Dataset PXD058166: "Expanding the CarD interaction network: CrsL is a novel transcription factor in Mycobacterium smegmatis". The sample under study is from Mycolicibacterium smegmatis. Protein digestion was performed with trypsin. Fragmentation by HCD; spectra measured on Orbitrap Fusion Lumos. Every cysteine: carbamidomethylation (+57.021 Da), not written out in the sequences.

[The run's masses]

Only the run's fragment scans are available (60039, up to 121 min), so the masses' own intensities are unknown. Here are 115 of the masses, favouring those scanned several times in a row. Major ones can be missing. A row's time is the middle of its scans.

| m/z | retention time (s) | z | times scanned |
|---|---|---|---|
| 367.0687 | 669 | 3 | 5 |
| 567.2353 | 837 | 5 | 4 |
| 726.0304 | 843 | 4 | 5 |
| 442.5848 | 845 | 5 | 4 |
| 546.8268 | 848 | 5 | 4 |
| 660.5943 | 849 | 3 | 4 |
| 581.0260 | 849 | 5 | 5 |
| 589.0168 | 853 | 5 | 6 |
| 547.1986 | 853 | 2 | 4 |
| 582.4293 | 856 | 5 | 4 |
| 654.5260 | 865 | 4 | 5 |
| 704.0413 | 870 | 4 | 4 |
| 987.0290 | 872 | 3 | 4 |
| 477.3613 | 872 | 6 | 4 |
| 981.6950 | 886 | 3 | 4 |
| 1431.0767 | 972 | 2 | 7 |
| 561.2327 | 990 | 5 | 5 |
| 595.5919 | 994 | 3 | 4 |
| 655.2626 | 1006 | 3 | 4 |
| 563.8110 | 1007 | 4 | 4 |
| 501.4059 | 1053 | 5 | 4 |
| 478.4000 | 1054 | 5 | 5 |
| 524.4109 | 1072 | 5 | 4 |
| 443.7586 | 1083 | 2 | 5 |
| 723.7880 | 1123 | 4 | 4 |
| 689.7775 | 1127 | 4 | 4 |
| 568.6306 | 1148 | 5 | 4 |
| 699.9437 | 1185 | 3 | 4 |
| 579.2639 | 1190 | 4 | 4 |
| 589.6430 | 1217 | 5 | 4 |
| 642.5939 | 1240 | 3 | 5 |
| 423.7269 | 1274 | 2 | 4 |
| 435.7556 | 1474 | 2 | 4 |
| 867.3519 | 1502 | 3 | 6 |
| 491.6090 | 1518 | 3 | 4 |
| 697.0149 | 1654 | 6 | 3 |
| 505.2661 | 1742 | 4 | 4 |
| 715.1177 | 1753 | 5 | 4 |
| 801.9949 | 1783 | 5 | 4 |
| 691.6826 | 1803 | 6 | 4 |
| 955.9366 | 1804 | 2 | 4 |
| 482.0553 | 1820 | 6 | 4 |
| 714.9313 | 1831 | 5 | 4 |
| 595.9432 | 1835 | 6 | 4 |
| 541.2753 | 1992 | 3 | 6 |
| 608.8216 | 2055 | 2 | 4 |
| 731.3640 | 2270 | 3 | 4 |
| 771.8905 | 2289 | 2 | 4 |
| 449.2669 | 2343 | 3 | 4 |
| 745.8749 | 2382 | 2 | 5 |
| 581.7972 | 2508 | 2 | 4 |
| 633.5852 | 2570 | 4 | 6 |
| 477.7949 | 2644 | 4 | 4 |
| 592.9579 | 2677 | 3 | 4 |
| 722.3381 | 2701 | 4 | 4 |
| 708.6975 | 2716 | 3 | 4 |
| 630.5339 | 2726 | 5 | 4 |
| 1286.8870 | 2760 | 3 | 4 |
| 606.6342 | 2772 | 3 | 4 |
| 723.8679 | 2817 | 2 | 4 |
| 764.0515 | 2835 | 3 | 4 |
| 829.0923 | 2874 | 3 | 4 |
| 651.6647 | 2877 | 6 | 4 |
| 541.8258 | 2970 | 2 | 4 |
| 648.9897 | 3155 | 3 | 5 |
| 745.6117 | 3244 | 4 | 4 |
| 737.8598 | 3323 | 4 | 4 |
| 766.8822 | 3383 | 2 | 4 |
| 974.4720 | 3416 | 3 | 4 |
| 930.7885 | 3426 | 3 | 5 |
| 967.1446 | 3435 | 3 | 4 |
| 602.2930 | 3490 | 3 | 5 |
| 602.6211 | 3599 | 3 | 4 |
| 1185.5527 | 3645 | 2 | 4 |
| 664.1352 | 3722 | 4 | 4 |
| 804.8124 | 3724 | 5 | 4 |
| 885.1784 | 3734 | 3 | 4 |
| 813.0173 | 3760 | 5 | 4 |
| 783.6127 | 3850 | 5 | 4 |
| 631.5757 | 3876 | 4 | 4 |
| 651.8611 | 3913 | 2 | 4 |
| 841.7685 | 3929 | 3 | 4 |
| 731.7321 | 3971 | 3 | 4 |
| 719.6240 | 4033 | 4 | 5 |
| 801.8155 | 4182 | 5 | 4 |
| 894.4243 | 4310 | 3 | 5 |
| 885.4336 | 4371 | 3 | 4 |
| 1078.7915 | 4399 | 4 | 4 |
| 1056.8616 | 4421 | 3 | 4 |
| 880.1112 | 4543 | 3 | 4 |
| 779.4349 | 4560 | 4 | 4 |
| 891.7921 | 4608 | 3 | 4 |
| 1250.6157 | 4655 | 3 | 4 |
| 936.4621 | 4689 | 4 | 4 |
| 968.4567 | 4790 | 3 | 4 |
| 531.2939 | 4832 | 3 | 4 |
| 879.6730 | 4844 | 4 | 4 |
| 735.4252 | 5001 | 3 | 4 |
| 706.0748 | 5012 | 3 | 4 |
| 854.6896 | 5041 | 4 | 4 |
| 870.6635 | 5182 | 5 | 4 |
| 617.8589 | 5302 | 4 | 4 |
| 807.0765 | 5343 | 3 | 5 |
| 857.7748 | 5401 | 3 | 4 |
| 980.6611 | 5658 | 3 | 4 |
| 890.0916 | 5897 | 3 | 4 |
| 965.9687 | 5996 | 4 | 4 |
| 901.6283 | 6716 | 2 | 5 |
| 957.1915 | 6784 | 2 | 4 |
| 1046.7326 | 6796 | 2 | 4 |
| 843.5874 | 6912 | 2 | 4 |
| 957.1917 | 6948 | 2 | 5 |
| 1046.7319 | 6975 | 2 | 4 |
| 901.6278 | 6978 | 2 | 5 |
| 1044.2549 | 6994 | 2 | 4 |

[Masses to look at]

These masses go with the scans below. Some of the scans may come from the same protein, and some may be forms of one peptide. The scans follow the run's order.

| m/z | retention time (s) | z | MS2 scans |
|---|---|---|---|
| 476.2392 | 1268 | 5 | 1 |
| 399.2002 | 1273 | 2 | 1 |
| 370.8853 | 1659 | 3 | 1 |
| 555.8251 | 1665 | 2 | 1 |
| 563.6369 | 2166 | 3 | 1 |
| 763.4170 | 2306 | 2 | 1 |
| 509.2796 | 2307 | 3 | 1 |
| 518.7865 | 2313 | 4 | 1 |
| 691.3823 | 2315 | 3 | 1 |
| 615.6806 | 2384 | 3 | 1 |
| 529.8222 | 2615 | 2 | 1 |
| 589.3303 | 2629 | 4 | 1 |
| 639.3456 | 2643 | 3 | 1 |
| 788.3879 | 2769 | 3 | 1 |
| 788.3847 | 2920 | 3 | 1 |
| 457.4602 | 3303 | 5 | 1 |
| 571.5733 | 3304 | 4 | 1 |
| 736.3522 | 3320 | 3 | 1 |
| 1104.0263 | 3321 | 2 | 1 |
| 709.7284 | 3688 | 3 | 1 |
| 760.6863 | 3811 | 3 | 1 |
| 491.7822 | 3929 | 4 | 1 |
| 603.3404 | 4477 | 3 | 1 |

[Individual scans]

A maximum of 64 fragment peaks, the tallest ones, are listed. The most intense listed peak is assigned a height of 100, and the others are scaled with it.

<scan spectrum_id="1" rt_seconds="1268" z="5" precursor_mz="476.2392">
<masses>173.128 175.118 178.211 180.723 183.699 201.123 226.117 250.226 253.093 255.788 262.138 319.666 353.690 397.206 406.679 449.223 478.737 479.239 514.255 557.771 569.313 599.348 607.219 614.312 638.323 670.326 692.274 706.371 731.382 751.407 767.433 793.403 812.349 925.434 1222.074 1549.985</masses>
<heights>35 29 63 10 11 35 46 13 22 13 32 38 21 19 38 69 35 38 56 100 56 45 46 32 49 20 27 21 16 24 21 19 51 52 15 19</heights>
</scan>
Peak annotations: y1 = 175.118, y5 = 569.313, y6 = 706.371, y6^2 = 353.690, y7 = 793.403, y7^2 = 397.206, y8^2 = 478.737, y9^2 = 514.255, y10^2 = 557.771, y11^2 = 614.312, b2 = 201.123, b8 = 812.349, b8^2 = 406.679, b9 = 925.434, a2 = 173.128, PQ internal = 226.117, y8^2 iso1 = 479.239
Likeliest peptide: LSSSHGENLPQISAYSHGHTVR (99%)
From: Conserved exported protein (MSMEI_5543, I7FSZ7)

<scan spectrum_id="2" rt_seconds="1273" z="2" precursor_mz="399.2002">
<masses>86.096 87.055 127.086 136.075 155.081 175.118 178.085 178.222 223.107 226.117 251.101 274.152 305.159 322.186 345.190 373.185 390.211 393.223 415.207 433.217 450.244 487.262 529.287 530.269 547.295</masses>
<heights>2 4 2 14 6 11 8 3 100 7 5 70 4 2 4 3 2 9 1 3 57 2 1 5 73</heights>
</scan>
Peak annotations: y1 = 175.118, y2 = 322.186, y3 = 393.223, y4 = 450.244, y5 = 547.295, y5^2 = 274.152, b2 = 251.101, y2-NH3 = 305.159, y4-NH3 = 433.217, y5-NH3 = 530.269, a2 = 223.107, PG-CO internal = 127.086, PG internal = 155.081, PGA internal = 226.117, PGAF internal = 373.185, Y immonium = 136.075
Likeliest peptide: SYPGAFR (99%)
From: Transcriptional regulator, CdaR, putative (MSMEG_4006, A0QZF4)

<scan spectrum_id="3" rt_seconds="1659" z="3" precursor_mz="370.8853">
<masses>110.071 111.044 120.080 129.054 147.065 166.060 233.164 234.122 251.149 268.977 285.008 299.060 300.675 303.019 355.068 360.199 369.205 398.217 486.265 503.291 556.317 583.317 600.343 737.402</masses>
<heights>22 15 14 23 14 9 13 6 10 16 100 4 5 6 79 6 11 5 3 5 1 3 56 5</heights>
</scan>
Peak annotations: y4 = 503.291, y5 = 600.343, y5^2 = 300.675, y6 = 737.402, y6^2 = 369.205, y4-NH3 = 486.265, y5-NH3 = 583.317, y6-H2O^2 = 360.199, a2 = 233.164, FIH internal = 398.217, H immonium = 110.071, F immonium = 120.080
Likeliest peptide: LFIHPNTLR (90%)
From: Transcriptional regulator, CdaR, putative (MSMEG_4006, A0QZF4)

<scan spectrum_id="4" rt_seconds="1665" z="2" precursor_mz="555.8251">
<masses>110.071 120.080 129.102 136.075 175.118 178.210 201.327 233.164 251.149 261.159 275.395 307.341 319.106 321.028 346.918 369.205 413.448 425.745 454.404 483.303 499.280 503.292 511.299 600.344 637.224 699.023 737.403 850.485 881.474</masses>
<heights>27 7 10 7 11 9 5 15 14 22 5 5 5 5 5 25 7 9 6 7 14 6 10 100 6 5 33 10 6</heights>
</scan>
The same neutral mass as scan 3, at another charge and at about the same time. Shared peaks include scan 3's y4, y5, y6 and y6^2.
Peak annotations: y1 = 175.118, y4 = 503.292, y5 = 600.344, y6 = 737.403, y6^2 = 369.205, y7 = 850.485, y7^2 = 425.745, y8^2 = 499.280, b2 = 261.159, b4 = 511.299, a2 = 233.164, a4 = 483.303, IH internal = 251.149, H immonium = 110.071, F immonium = 120.080
Likeliest peptide: LFIHPNTLR (99%)
From: Transcriptional regulator, CdaR, putative (MSMEG_4006, A0QZF4)

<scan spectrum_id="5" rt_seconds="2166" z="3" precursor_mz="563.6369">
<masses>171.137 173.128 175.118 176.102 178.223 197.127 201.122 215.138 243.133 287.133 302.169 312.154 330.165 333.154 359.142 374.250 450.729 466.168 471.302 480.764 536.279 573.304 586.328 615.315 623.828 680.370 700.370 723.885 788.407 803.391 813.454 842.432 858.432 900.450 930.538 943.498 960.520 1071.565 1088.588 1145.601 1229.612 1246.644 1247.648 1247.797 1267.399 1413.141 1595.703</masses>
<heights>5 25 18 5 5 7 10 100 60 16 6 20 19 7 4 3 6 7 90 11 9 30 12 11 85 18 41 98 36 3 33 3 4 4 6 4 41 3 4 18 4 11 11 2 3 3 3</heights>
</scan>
Peak annotations: y1 = 175.118, y3 = 374.250, y4 = 471.302, y5 = 586.328, y6 = 700.370, y7 = 813.454, y8 = 960.520, y8^2 = 480.764, y9 = 1088.588, y10 = 1145.601, y10^2 = 573.304, y11 = 1246.644, y11^2 = 623.828, y12^2 = 680.370, y13^2 = 723.885, y14^2 = 788.407, b2 = 243.133, b3 = 330.165, y8-NH3 = 943.498, y9-NH3^2 = 536.279, y11-NH3 = 1229.612, y11-NH3^2 = 615.315, b3-H2O = 312.154, b8-H2O = 858.432, a2 = 215.138, a3 = 302.169, SI-CO internal = 173.128, SI internal = 201.122, TGQ internal = 287.133, GQF internal = 333.154, y11 iso1 = 1247.648
Likeliest peptide: IESITGQFLNDPAKR (99%)
From: Transcriptional regulator, CdaR, putative (MSMEG_4006, A0QZF4)

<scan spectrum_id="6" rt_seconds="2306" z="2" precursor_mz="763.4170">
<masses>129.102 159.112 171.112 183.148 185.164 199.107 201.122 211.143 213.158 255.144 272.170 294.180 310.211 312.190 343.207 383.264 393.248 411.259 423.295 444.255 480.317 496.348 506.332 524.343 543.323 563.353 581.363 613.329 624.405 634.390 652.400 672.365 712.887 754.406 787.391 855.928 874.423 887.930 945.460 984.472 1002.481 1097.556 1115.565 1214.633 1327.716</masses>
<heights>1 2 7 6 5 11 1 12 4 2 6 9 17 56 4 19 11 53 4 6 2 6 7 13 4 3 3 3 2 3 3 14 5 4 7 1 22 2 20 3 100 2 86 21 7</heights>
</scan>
Peak annotations: y2 = 272.170, y3 = 343.207, y4 = 444.255, y5 = 543.323, y6 = 672.365, y7 = 787.391, y8 = 874.423, y9 = 945.460, y10 = 1002.481, y11 = 1115.565, y12 = 1214.633, y13 = 1327.716, y14^2 = 712.887, b2 = 199.107, b3 = 312.190, b4 = 411.259, b5 = 524.343, b6 = 581.363, b7 = 652.400, y2-NH3 = 255.144, y10-H2O = 984.472, y11-H2O = 1097.556, b3-H2O = 294.180, b4-H2O = 393.248, b5-H2O = 506.332, b6-H2O = 563.353, b7-H2O = 634.390, a2 = 171.112, a4 = 383.264, a5 = 496.348, a7 = 624.405, parent-H2O^2 = 754.406, PL-CO internal = 183.148, LV-CO internal = 185.164, VT internal = 201.122, PL internal = 211.143, LV internal = 213.158, PLV internal = 310.211, PLVI internal = 423.295, PLVIG internal = 480.317
Likeliest peptide: TPLVIGASDEVTAPR (99%)
From: Transcriptional regulator, CdaR, putative (MSMEG_4006, A0QZF4)

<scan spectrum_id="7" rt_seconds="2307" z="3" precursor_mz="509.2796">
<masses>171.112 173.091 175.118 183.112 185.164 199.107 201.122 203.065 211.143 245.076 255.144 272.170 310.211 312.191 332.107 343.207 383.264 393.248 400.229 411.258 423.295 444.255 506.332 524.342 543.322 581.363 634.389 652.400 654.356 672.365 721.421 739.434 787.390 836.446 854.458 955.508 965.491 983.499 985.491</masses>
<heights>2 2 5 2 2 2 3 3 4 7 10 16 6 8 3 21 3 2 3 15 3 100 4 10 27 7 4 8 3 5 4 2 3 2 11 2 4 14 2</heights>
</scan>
Same neutral mass as scan 6, at another charge and at about the same time. Shared peaks include that scan's b6, b7, y2, y3, y4, y5, y6 and y7.
Peak annotations: y1 = 175.118, y2 = 272.170, y3 = 343.207, y4 = 444.255, y5 = 543.322, y6 = 672.365, y7 = 787.390, b2 = 199.107, b3 = 312.191, b4 = 411.258, b5 = 524.342, b6 = 581.363, b7 = 652.400, b8 = 739.434, b9 = 854.458, b10 = 983.499, y2-NH3 = 255.144, y6-H2O = 654.356, b4-H2O = 393.248, b5-H2O = 506.332, b7-H2O = 634.389, b8-H2O = 721.421, b9-H2O = 836.446, b10-H2O = 965.491, a2 = 171.112, a4 = 383.264, a10 = 955.508, TA internal = 173.091, VT-H2O internal = 183.112, VT internal = 201.122, SD internal = 203.065, PL internal = 211.143, DE internal = 245.076, PLV internal = 310.211, SDE internal = 332.107, PLVI internal = 423.295
Likeliest peptide: TPLVIGASDEVTAPR (99%)
From: Transcriptional regulator, CdaR, putative (MSMEG_4006, A0QZF4)

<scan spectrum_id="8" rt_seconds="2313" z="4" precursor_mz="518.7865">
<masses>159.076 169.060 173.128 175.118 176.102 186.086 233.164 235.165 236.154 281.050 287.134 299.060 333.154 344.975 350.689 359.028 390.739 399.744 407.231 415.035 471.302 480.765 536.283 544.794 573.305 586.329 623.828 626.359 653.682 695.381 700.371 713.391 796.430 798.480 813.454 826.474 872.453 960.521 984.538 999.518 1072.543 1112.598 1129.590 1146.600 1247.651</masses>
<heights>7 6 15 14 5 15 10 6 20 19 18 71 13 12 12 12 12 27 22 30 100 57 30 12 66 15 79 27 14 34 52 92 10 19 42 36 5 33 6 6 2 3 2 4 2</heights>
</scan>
Relative to scan 5, the neutral mass is about 383.23 Da heavier. Shared peaks include scan 5's y4, y5, y6, y7, y8, y8^2, y10^2 and y11^2. Moved by the same mass: that scan's b2 to 626.359 (b5 here), b3 to 713.391 (b6 here).
Peak annotations: y1 = 175.118, y4 = 471.302, y4^2 = 236.154, y5 = 586.329, y6 = 700.371, y6^2 = 350.689, y7 = 813.454, y7^2 = 407.231, y8 = 960.521, y8^2 = 480.765, y9^2 = 544.794, y10^2 = 573.305, y11^2 = 623.828, y17^3 = 653.682, b5 = 626.359, b6 = 713.391, b7 = 826.474, b9 = 984.538, b10 = 1112.598, y7-NH3 = 796.430, y9-NH3^2 = 536.283, b6-H2O = 695.381, a7 = 798.480, TG internal = 159.076, GQ internal = 186.086, TGQ internal = 287.134, GQF internal = 333.154
Likeliest peptide: INRIESITGQFLNDPAKR (99%)
From: Transcriptional regulator, CdaR, putative (MSMEG_4006, A0QZF4)

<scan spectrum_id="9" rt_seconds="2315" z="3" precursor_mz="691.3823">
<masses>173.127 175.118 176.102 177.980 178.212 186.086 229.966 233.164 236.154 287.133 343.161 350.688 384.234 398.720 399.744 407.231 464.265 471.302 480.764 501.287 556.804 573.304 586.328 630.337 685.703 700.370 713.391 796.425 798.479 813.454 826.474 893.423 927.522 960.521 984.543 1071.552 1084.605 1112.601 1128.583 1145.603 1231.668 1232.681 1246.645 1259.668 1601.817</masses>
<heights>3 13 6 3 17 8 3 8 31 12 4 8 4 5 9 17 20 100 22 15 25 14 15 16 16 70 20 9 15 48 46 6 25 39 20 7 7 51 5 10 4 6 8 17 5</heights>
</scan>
Same neutral mass as scan 8, at another charge and at about the same time. The peaks in common include that scan's y5, y6, y6^2, y7, y7^2, y8, y8^2 and y10^2.
Peak annotations: y1 = 175.118, y4 = 471.302, y4^2 = 236.154, y5 = 586.328, y6 = 700.370, y6^2 = 350.688, y7 = 813.454, y7^2 = 407.231, y8 = 960.521, y8^2 = 480.764, y10 = 1145.603, y10^2 = 573.304, y11 = 1246.645, b3 = 384.234, b6 = 713.391, b7 = 826.474, b8 = 927.522, b8^2 = 464.265, b9 = 984.543, b10 = 1112.601, b10^2 = 556.804, b11 = 1259.668, b11^2 = 630.337, b14 = 1601.817, y7-NH3 = 796.425, y7-NH3^2 = 398.720, y9-NH3 = 1071.552, y10-NH3 = 1128.583, a7 = 798.479, a10 = 1084.605, a11 = 1231.668, parent-NH3^3 = 685.703, GQ internal = 186.086, TGQ internal = 287.133, LND internal = 343.161, a11 iso1 = 1232.681
Likeliest peptide: INRIESITGQFLNDPAKR (99%)
From: Transcriptional regulator, CdaR, putative (MSMEG_4006, A0QZF4)

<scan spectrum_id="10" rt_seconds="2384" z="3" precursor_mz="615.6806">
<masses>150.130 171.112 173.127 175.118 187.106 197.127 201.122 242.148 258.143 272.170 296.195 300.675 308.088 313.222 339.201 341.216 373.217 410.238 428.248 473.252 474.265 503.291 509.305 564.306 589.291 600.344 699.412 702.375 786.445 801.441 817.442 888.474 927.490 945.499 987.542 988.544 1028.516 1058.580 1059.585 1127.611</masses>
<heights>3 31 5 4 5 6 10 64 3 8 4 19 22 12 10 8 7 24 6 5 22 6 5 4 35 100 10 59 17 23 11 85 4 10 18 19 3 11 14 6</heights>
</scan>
Peak annotations: y1 = 175.118, y5 = 503.291, y6 = 600.344, y6^2 = 300.675, y7 = 699.412, y8 = 786.445, b2 = 201.122, b7 = 817.442, b8 = 945.499, b8^2 = 473.252, b9 = 1058.580, b8-H2O = 927.490, b10-H2O = 1127.611, b10-H2O^2 = 564.306, a2 = 173.127, AIG internal = 242.148, VQL internal = 341.216, VQLS internal = 428.248, b9 iso1 = 1059.585
Likeliest peptide: VTEKYPVQLSVPSAIGR isolated at M+1 (99%)
From: Conserved exported protein (MSMEI_5543, I7FSZ7)

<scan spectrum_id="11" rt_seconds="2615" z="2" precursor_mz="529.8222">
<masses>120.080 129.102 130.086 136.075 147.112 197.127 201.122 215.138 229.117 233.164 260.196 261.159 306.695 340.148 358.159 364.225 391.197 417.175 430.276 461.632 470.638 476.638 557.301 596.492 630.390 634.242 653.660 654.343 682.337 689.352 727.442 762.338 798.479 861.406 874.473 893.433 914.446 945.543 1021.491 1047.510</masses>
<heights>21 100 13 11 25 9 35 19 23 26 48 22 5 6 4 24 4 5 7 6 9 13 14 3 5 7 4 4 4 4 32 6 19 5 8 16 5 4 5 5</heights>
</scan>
Peak annotations: y4 = 430.276, y6 = 630.390, y7 = 727.442, y7^2 = 364.225, y8 = 798.479, y9 = 945.543, b2 = 261.159, y6-H2O^2 = 306.695, a2 = 233.164, F immonium = 120.080
Likeliest peptide: LFAPTVAALR (90%)
From: ABC transporter, permease protein (MSMEG_0549, A0QPX2)

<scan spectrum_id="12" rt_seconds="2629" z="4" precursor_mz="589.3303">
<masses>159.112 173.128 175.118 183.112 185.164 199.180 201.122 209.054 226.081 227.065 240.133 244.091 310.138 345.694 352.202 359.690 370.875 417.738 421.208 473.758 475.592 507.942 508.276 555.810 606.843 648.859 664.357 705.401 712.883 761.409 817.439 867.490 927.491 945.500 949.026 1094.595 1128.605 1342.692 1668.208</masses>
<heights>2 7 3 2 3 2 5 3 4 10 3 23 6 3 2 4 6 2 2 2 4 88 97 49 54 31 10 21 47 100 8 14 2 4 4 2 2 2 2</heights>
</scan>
Peak annotations: y1 = 175.118, y10^2 = 555.810, y10^3 = 370.875, y12^2 = 648.859, y13^2 = 705.401, y16^2 = 867.490, b2 = 201.122, b6^2 = 359.690, b7 = 817.439, b8 = 945.500, b18^2 = 949.026, b2-H2O = 183.112, b8-H2O = 927.491, a2 = 173.128, EKY internal = 421.208
Likeliest peptide: VTEKYPVQLSVPSAIGRAPWR (90%)
From: Conserved exported protein (MSMEI_5543, I7FSZ7)

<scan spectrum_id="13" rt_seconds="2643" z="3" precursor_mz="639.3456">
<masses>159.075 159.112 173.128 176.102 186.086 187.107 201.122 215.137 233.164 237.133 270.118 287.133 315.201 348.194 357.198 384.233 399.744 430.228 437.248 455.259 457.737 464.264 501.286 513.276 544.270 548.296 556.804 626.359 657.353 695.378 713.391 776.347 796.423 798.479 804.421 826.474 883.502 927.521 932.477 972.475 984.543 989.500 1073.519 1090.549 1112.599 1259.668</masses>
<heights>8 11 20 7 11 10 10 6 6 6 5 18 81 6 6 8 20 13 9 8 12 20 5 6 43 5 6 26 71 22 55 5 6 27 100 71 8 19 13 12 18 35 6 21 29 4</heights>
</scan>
Relative to scan 8, the neutral mass is about 156.10 Da lighter. Recurring here: that scan's b5, b6, b7, b9 and b10. Moved by the same mass: scan 8's y4 to 315.201 (y3 here), y5 to 430.228 (y4 here), y6 to 544.270 (y5 here), y7 to 657.353 (y6 here), y8 to 804.421 (y7 here).
Peak annotations: y3 = 315.201, y4 = 430.228, y5 = 544.270, y6 = 657.353, y7 = 804.421, y8 = 932.477, y9 = 989.500, y10 = 1090.549, b3 = 384.233, b5 = 626.359, b6 = 713.391, b6^2 = 357.198, b7 = 826.474, b8 = 927.521, b8^2 = 464.264, b9 = 984.543, b10 = 1112.599, b10^2 = 556.804, b11 = 1259.668, y2-NH3 = 201.122, y8-H2O^2 = 457.737, y9-NH3 = 972.475, y10-NH3 = 1073.519, b6-H2O = 695.378, b6-H2O^2 = 348.194, b8-H2O^2 = 455.259, b10-NH3^2 = 548.296, a7 = 798.479, TG internal = 159.075, GQ internal = 186.086, IT internal = 215.137, TGQ internal = 287.133, NRIE internal = 513.276
Likeliest peptide: INRIESITGQFLNDPAK (99%)
From: Transcriptional regulator, CdaR, putative (MSMEG_4006, A0QZF4)

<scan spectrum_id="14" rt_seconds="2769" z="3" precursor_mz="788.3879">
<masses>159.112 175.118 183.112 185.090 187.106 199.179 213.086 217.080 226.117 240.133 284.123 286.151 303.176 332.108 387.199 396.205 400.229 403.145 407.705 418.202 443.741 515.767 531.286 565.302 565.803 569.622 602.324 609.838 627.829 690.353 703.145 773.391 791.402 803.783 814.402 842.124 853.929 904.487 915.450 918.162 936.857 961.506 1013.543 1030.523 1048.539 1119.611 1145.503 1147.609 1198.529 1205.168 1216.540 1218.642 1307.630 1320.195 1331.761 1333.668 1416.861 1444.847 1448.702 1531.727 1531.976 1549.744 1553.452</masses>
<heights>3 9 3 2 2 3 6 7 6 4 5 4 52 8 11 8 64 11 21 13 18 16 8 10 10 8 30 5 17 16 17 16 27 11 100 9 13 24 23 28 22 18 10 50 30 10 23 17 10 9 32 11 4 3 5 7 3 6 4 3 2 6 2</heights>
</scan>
Peak annotations: y1 = 175.118, y2 = 303.176, y3 = 418.202, y4 = 531.286, y5 = 602.324, y7 = 814.402, y7^2 = 407.705, y8 = 915.450, y10 = 1145.503, y11 = 1216.540, b6 = 690.353, b7 = 791.402, b7^2 = 396.205, b8 = 904.487, b9 = 961.506, b10 = 1048.539, b11 = 1147.609, b12 = 1218.642, b13 = 1333.668, b14 = 1448.702, b15 = 1549.744, y2-NH3 = 286.151, y11-H2O = 1198.529, b7-H2O = 773.391, b7-H2O^2 = 387.199, b8-H2O^2 = 443.741, b10-H2O = 1030.523, b10-H2O^2 = 515.767, b11-H2O^2 = 565.302, b15-H2O = 1531.727, a11 = 1119.611, SV-CO internal = 159.112, PD-CO internal = 185.090, SV internal = 187.106, PD internal = 213.086, DT internal = 217.080, PDA internal = 284.123, DDT internal = 332.108, ADDT internal = 403.145, b11-H2O^2 iso1 = 565.803
Likeliest peptide: RGFVTETLGSVADDTPDALDQR (99%)
From: Transcriptional regulator, CdaR, putative (MSMEG_4006, A0QZF4)

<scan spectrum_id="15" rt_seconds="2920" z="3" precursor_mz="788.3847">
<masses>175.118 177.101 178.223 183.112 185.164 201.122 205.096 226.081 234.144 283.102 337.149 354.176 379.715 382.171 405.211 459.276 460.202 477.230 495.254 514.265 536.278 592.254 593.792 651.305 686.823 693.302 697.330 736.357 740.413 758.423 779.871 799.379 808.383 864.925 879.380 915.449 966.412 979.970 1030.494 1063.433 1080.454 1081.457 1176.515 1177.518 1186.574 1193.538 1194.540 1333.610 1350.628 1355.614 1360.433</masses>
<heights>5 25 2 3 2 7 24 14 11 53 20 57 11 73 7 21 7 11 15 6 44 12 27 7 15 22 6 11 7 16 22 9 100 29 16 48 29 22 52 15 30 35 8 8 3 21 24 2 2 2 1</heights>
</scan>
Peak annotations: y1 = 175.118, y3 = 459.276, y6 = 758.423, y6^2 = 379.715, y9^2 = 536.278, y10 = 1186.574, y10^2 = 593.792, y11^2 = 651.305, y12^2 = 686.823, y13^2 = 736.357, y14^2 = 779.871, y15^2 = 808.383, y16^2 = 864.925, y17^2 = 915.449, y18^2 = 979.970, y19^2 = 1030.494, b2 = 205.096, b4 = 405.211, y6-H2O = 740.413, y12-NH3 = 1355.614, y15-H2O^2 = 799.379, a2 = 177.101, VT-H2O internal = 183.112, VT internal = 201.122, FVTE internal = 477.230
Likeliest peptide: GFVTETLGSVADDTPDALDQRR (99%)
From: Transcriptional regulator, CdaR, putative (MSMEG_4006, A0QZF4)

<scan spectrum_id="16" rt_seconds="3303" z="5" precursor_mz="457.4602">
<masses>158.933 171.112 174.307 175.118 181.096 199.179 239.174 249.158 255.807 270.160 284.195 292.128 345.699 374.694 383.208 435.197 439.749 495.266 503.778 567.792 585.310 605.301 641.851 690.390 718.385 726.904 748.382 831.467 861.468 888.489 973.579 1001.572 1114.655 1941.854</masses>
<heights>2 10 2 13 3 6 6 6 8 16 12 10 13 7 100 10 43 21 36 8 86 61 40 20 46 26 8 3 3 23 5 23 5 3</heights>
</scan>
Peak annotations: y1 = 175.118, y4^2 = 270.160, y6^2 = 383.208, y6^3 = 255.807, y7^2 = 439.749, y8^2 = 503.778, y9^2 = 585.310, y10^2 = 641.851, y12^2 = 726.904, b3 = 435.197, b5 = 605.301, b6 = 718.385, b7 = 831.467, b8 = 888.489, b9 = 1001.572, b10 = 1114.655, y6-NH3 = 748.382, y6-NH3^2 = 374.694, y7-NH3 = 861.468, y8-NH3^2 = 495.266, a6 = 690.390, a9 = 973.579, LG internal = 171.112, LGI internal = 284.195, YQ internal = 292.128
Likeliest peptide: YRDLGILGLLYQLPEHARR (99%)
From: Transcriptional regulator, CdaR, putative (MSMEG_4006, A0QZF4)

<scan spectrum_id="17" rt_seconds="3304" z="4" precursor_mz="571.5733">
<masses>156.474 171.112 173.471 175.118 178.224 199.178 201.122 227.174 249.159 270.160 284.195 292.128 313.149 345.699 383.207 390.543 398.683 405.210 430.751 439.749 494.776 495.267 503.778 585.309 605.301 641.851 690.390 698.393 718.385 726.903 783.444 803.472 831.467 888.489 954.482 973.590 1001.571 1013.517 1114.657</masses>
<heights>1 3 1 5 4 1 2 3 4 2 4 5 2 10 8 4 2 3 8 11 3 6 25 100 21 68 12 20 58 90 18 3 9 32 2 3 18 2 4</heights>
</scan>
Same neutral mass as scan 16, at another charge and at about the same time. Recurring here: that scan's y1, y4^2, y6^2, y7^2, y8^2, y9^2, y10^2 and y12^2.
Peak annotations: y1 = 175.118, y4^2 = 270.160, y6^2 = 383.207, y7^2 = 439.749, y8^2 = 503.778, y9^2 = 585.309, y9^3 = 390.543, y10^2 = 641.851, y11^2 = 698.393, y12^2 = 726.903, y13^2 = 783.444, b5 = 605.301, b6 = 718.385, b7 = 831.467, b8 = 888.489, b9 = 1001.571, b10 = 1114.657, y8-H2O^2 = 494.776, y8-NH3^2 = 495.267, a6 = 690.390, a7 = 803.472, LG internal = 171.112, IL-CO internal = 199.178, IL internal = 227.174, LGI internal = 284.195, YQ internal = 292.128, LYQ internal = 405.210
Likeliest peptide: YRDLGILGLLYQLPEHARR (99%)
From: Transcriptional regulator, CdaR, putative (MSMEG_4006, A0QZF4)

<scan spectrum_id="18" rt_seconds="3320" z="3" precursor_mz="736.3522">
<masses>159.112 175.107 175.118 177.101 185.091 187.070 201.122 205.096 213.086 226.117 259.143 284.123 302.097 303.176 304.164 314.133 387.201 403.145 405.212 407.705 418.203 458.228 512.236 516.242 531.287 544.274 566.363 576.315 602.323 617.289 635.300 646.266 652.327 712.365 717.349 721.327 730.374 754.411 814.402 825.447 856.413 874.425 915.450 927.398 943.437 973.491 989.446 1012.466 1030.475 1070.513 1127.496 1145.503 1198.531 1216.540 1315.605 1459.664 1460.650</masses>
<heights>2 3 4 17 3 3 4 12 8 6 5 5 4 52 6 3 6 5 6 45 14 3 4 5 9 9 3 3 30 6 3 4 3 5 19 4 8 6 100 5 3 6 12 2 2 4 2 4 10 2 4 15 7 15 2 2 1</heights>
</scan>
Relative to scan 15, this peptide measures about 156.10 Da lighter. Shared peaks include scan 15's b2, b4 and y1. Moved by the same mass, divided by the ion's charge: that scan's y3 to 303.176 (y2 here), y6 to 602.323 (y5 here), y9^2 to 458.228 (y8^2 here), y10 to 1030.475 (y9 here).
Peak annotations: y1 = 175.118, y2 = 303.176, y3 = 418.203, y4 = 531.287, y5 = 602.323, y6 = 717.349, y7 = 814.402, y7^2 = 407.705, y8 = 915.450, y8^2 = 458.228, y9 = 1030.475, y10 = 1145.503, y11 = 1216.540, y12 = 1315.605, y14 = 1459.664, b2 = 205.096, b3 = 304.164, b4 = 405.212, b6 = 635.300, y9-H2O = 1012.466, y10-H2O = 1127.496, y11-H2O = 1198.531, y14-H2O^2 = 721.327, y18-H2O^2 = 943.437, b4-H2O = 387.201, b5-H2O = 516.242, b6-H2O = 617.289, b7-H2O = 730.374, b9-H2O = 874.425, b10-H2O = 973.491, a2 = 177.101, PD-CO internal = 185.091, AD internal = 187.070, VT internal = 201.122, PD internal = 213.086, PDA internal = 284.123, ADD internal = 302.097, DTP internal = 314.133, ADDT internal = 403.145, PDALD internal = 512.236
Likeliest peptide: GFVTETLGSVADDTPDALDQR (99%)
From: Transcriptional regulator, CdaR, putative (MSMEG_4006, A0QZF4)

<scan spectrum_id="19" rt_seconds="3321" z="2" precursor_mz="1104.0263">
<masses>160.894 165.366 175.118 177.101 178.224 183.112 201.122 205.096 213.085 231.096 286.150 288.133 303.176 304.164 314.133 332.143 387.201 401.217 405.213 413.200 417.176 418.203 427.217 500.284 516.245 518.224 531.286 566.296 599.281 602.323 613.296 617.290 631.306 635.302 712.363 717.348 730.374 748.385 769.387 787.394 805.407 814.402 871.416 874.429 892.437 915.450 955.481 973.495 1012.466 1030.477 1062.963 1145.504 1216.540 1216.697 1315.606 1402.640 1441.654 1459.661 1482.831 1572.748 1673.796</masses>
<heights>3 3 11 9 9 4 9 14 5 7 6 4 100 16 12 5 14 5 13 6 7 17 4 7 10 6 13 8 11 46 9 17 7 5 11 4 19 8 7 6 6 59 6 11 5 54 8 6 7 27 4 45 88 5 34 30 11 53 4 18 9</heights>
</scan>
Same neutral mass as scan 18, at another charge and at about the same time. The peaks in common include scan 18's y6, y7, y8, y9, y10, y11, y12 and y14.
Peak annotations: y1 = 175.118, y2 = 303.176, y3 = 418.203, y4 = 531.286, y5 = 602.323, y6 = 717.348, y7 = 814.402, y8 = 915.450, y9 = 1030.477, y10 = 1145.504, y11 = 1216.540, y12 = 1315.606, y13 = 1402.640, y14 = 1459.661, y15 = 1572.748, y16 = 1673.796, b2 = 205.096, b3 = 304.164, b4 = 405.213, b6 = 635.302, b7 = 748.385, b8 = 805.407, b9 = 892.437, y9-H2O = 1012.466, y14-H2O = 1441.654, b4-H2O = 387.201, b5-H2O = 516.245, b6-H2O = 617.290, b7-H2O = 730.374, b8-H2O = 787.394, b9-H2O = 874.429, b10-H2O = 973.495, a2 = 177.101, VT-H2O internal = 183.112, VT internal = 201.122, PD internal = 213.085, TE internal = 231.096, DTP internal = 314.133, TET internal = 332.143
Likeliest peptide: GFVTETLGSVADDTPDALDQR (99%)
From: Transcriptional regulator, CdaR, putative (MSMEG_4006, A0QZF4)

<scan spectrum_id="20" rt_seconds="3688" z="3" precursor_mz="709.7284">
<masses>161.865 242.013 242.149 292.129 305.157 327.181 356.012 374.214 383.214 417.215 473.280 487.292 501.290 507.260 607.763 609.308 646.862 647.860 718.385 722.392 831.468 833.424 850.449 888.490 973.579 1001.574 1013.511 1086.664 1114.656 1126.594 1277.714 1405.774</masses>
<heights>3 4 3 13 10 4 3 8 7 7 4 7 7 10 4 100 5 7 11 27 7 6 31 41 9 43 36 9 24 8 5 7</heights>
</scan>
Against scan 17, the neutral mass is about 156.10 Da lighter. The peaks in common include scan 17's b6, b7, b8, b9 and b10. Moved by the same mass, divided by the ion's charge: scan 17's y6^2 to 305.157 (y5^2 here), y9^2 to 507.260 (y8^2 here).
Peak annotations: y3 = 383.214, y5 = 609.308, y5^2 = 305.157, y6 = 722.392, y7 = 850.449, y8 = 1013.511, y8^2 = 507.260, y9 = 1126.594, b6 = 718.385, b7 = 831.468, b8 = 888.490, b9 = 1001.574, b9^2 = 501.290, b10 = 1114.656, b11 = 1277.714, b12 = 1405.774, y7-NH3 = 833.424, y7-NH3^2 = 417.215, a9 = 973.579, a10 = 1086.664, QL internal = 242.149, YQ internal = 292.129
Likeliest peptide: YRDLGILGLLYQLPEHAR (99%)
From: Transcriptional regulator, CdaR, putative (MSMEG_4006, A0QZF4)

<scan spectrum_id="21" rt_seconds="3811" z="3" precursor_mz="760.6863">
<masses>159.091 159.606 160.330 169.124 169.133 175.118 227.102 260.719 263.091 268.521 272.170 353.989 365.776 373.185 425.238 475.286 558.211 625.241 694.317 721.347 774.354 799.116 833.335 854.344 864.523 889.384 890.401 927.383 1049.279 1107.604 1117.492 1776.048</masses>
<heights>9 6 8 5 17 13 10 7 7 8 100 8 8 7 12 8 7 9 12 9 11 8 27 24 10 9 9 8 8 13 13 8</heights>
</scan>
Peak annotations: y1 = 175.118, y2 = 272.170, y6 = 774.354, y7 = 889.384, y9 = 1117.492, b6 = 694.317, b7 = 854.344, PFQ internal = 373.185, PVLD internal = 425.238
Likeliest peptide: TGPFQYCPVLDLDNCLDPR (90%)
From: Conserved exported protein (MSMEI_5543, I7FSZ7)

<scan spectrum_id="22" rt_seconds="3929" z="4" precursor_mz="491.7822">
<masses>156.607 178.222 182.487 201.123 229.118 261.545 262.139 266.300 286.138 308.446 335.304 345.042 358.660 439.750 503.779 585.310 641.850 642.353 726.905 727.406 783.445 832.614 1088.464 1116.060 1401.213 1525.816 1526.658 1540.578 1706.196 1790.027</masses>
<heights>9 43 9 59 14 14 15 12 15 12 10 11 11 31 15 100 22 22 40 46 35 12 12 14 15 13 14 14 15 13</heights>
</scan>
Relative to scan 17, the neutral mass is about 319.16 Da lighter. Recurring here: scan 17's y7^2, y8^2, y9^2, y10^2, y12^2 and y13^2. Shifted by that mass: scan 17's b5 to 286.138 (b3 here).
Peak annotations: y7^2 = 439.750, y8^2 = 503.779, y9^2 = 585.310, y10^2 = 641.850, y12^2 = 726.905, y13^2 = 783.445, b2 = 229.118, b3 = 286.138, a2 = 201.123, y10^2 iso1 = 642.353, y12^2 iso1 = 727.406
Likeliest peptide: DLGILGLLYQLPEHARR (99%)
From: Transcriptional regulator, CdaR, putative (MSMEG_4006, A0QZF4)

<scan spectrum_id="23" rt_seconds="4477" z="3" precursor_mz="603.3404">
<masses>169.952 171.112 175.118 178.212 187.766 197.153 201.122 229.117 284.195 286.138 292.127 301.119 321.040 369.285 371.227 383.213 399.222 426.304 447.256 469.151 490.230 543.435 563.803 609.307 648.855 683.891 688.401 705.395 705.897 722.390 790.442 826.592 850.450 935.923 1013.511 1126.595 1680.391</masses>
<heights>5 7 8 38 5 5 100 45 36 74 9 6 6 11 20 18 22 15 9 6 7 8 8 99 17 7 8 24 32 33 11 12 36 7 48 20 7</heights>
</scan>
Relative to scan 22, the neutral mass is about 156.10 Da lighter. Recurring here: scan 22's b2 and b3. Shifted by that mass, divided by the ion's charge: that scan's y10^2 to 563.803 (y9^2 here), y12^2 to 648.855 (y11^2 here), y13^2 to 705.395 (y12^2 here).
Peak annotations: y1 = 175.118, y3 = 383.213, y5 = 609.307, y6 = 722.390, y7 = 850.450, y8 = 1013.511, y9 = 1126.595, y9^2 = 563.803, y11^2 = 648.855, y12^2 = 705.395, y14^2 = 790.442, b2 = 229.117, b3 = 286.138, b4 = 399.222, a2 = 201.122, a4 = 371.227, LG internal = 171.112, LGI internal = 284.195, YQ internal = 292.127, GLLY internal = 447.256, y12^2 iso1 = 705.897
Likeliest peptide: DLGILGLLYQLPEHAR (99%)
From: Transcriptional regulator, CdaR, putative (MSMEG_4006, A0QZF4)

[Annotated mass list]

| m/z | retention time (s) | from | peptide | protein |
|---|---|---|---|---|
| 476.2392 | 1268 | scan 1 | LSSSHGENLPQISAYSHGHTVR | Conserved exported protein (I7FSZ7) |
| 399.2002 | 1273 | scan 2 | SYPGAFR | Transcriptional regulator, CdaR, putative (A0QZF4) |
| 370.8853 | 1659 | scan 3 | LFIHPNTLR | Transcriptional regulator, CdaR, putative (A0QZF4) |
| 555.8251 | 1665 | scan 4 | LFIHPNTLR | Transcriptional regulator, CdaR, putative (A0QZF4) |
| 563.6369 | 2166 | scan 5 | IESITGQFLNDPAKR | Transcriptional regulator, CdaR, putative (A0QZF4) |
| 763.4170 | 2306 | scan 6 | TPLVIGASDEVTAPR | Transcriptional regulator, CdaR, putative (A0QZF4) |
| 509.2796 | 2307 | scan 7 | TPLVIGASDEVTAPR | Transcriptional regulator, CdaR, putative (A0QZF4) |
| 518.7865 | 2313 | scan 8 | INRIESITGQFLNDPAKR | Transcriptional regulator, CdaR, putative (A0QZF4) |
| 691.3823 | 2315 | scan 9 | INRIESITGQFLNDPAKR | Transcriptional regulator, CdaR, putative (A0QZF4) |
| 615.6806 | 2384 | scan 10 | VTEKYPVQLSVPSAIGR isolated at M+1 | Conserved exported protein (I7FSZ7) |
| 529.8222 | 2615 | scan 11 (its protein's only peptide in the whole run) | LFAPTVAALR | ABC transporter, permease protein (A0QPX2) (rests on one peptide) |
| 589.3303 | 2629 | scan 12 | VTEKYPVQLSVPSAIGRAPWR | Conserved exported protein (I7FSZ7) |
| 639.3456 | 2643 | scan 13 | INRIESITGQFLNDPAK | Transcriptional regulator, CdaR, putative (A0QZF4) |
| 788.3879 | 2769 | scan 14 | RGFVTETLGSVADDTPDALDQR | Transcriptional regulator, CdaR, putative (A0QZF4) |
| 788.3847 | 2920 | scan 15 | GFVTETLGSVADDTPDALDQRR | Transcriptional regulator, CdaR, putative (A0QZF4) |
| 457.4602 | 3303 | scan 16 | YRDLGILGLLYQLPEHARR | Transcriptional regulator, CdaR, putative (A0QZF4) |
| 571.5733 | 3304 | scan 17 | YRDLGILGLLYQLPEHARR | Transcriptional regulator, CdaR, putative (A0QZF4) |
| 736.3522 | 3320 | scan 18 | GFVTETLGSVADDTPDALDQR | Transcriptional regulator, CdaR, putative (A0QZF4) |
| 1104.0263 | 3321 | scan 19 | GFVTETLGSVADDTPDALDQR | Transcriptional regulator, CdaR, putative (A0QZF4) |
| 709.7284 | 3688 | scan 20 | YRDLGILGLLYQLPEHAR | Transcriptional regulator, CdaR, putative (A0QZF4) |
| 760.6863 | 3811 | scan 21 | TGPFQYCPVLDLDNCLDPR | Conserved exported protein (I7FSZ7) |
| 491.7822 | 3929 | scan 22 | DLGILGLLYQLPEHARR | Transcriptional regulator, CdaR, putative (A0QZF4) |
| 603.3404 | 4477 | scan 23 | DLGILGLLYQLPEHAR | Transcriptional regulator, CdaR, putative (A0QZF4) |

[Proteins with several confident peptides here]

- Scans 1, 10, 12 and 21: 4 peptides of Conserved exported protein (MSMEI_5543, I7FSZ7). These scans cover residues 30-70 and 77-97 of its 166 residues.
- Scans 2, 3, 4, 5, 6, 7, 8, 9, 13, 14, 15, 16, 17, 18, 19, 20, 22 and 23: 13 peptides of Transcriptional regulator, CdaR, putative (MSMEG_4006, A0QZF4). These scans cover residues 344-365, 386-426, 445-453 and 456-473 of its 492 residues.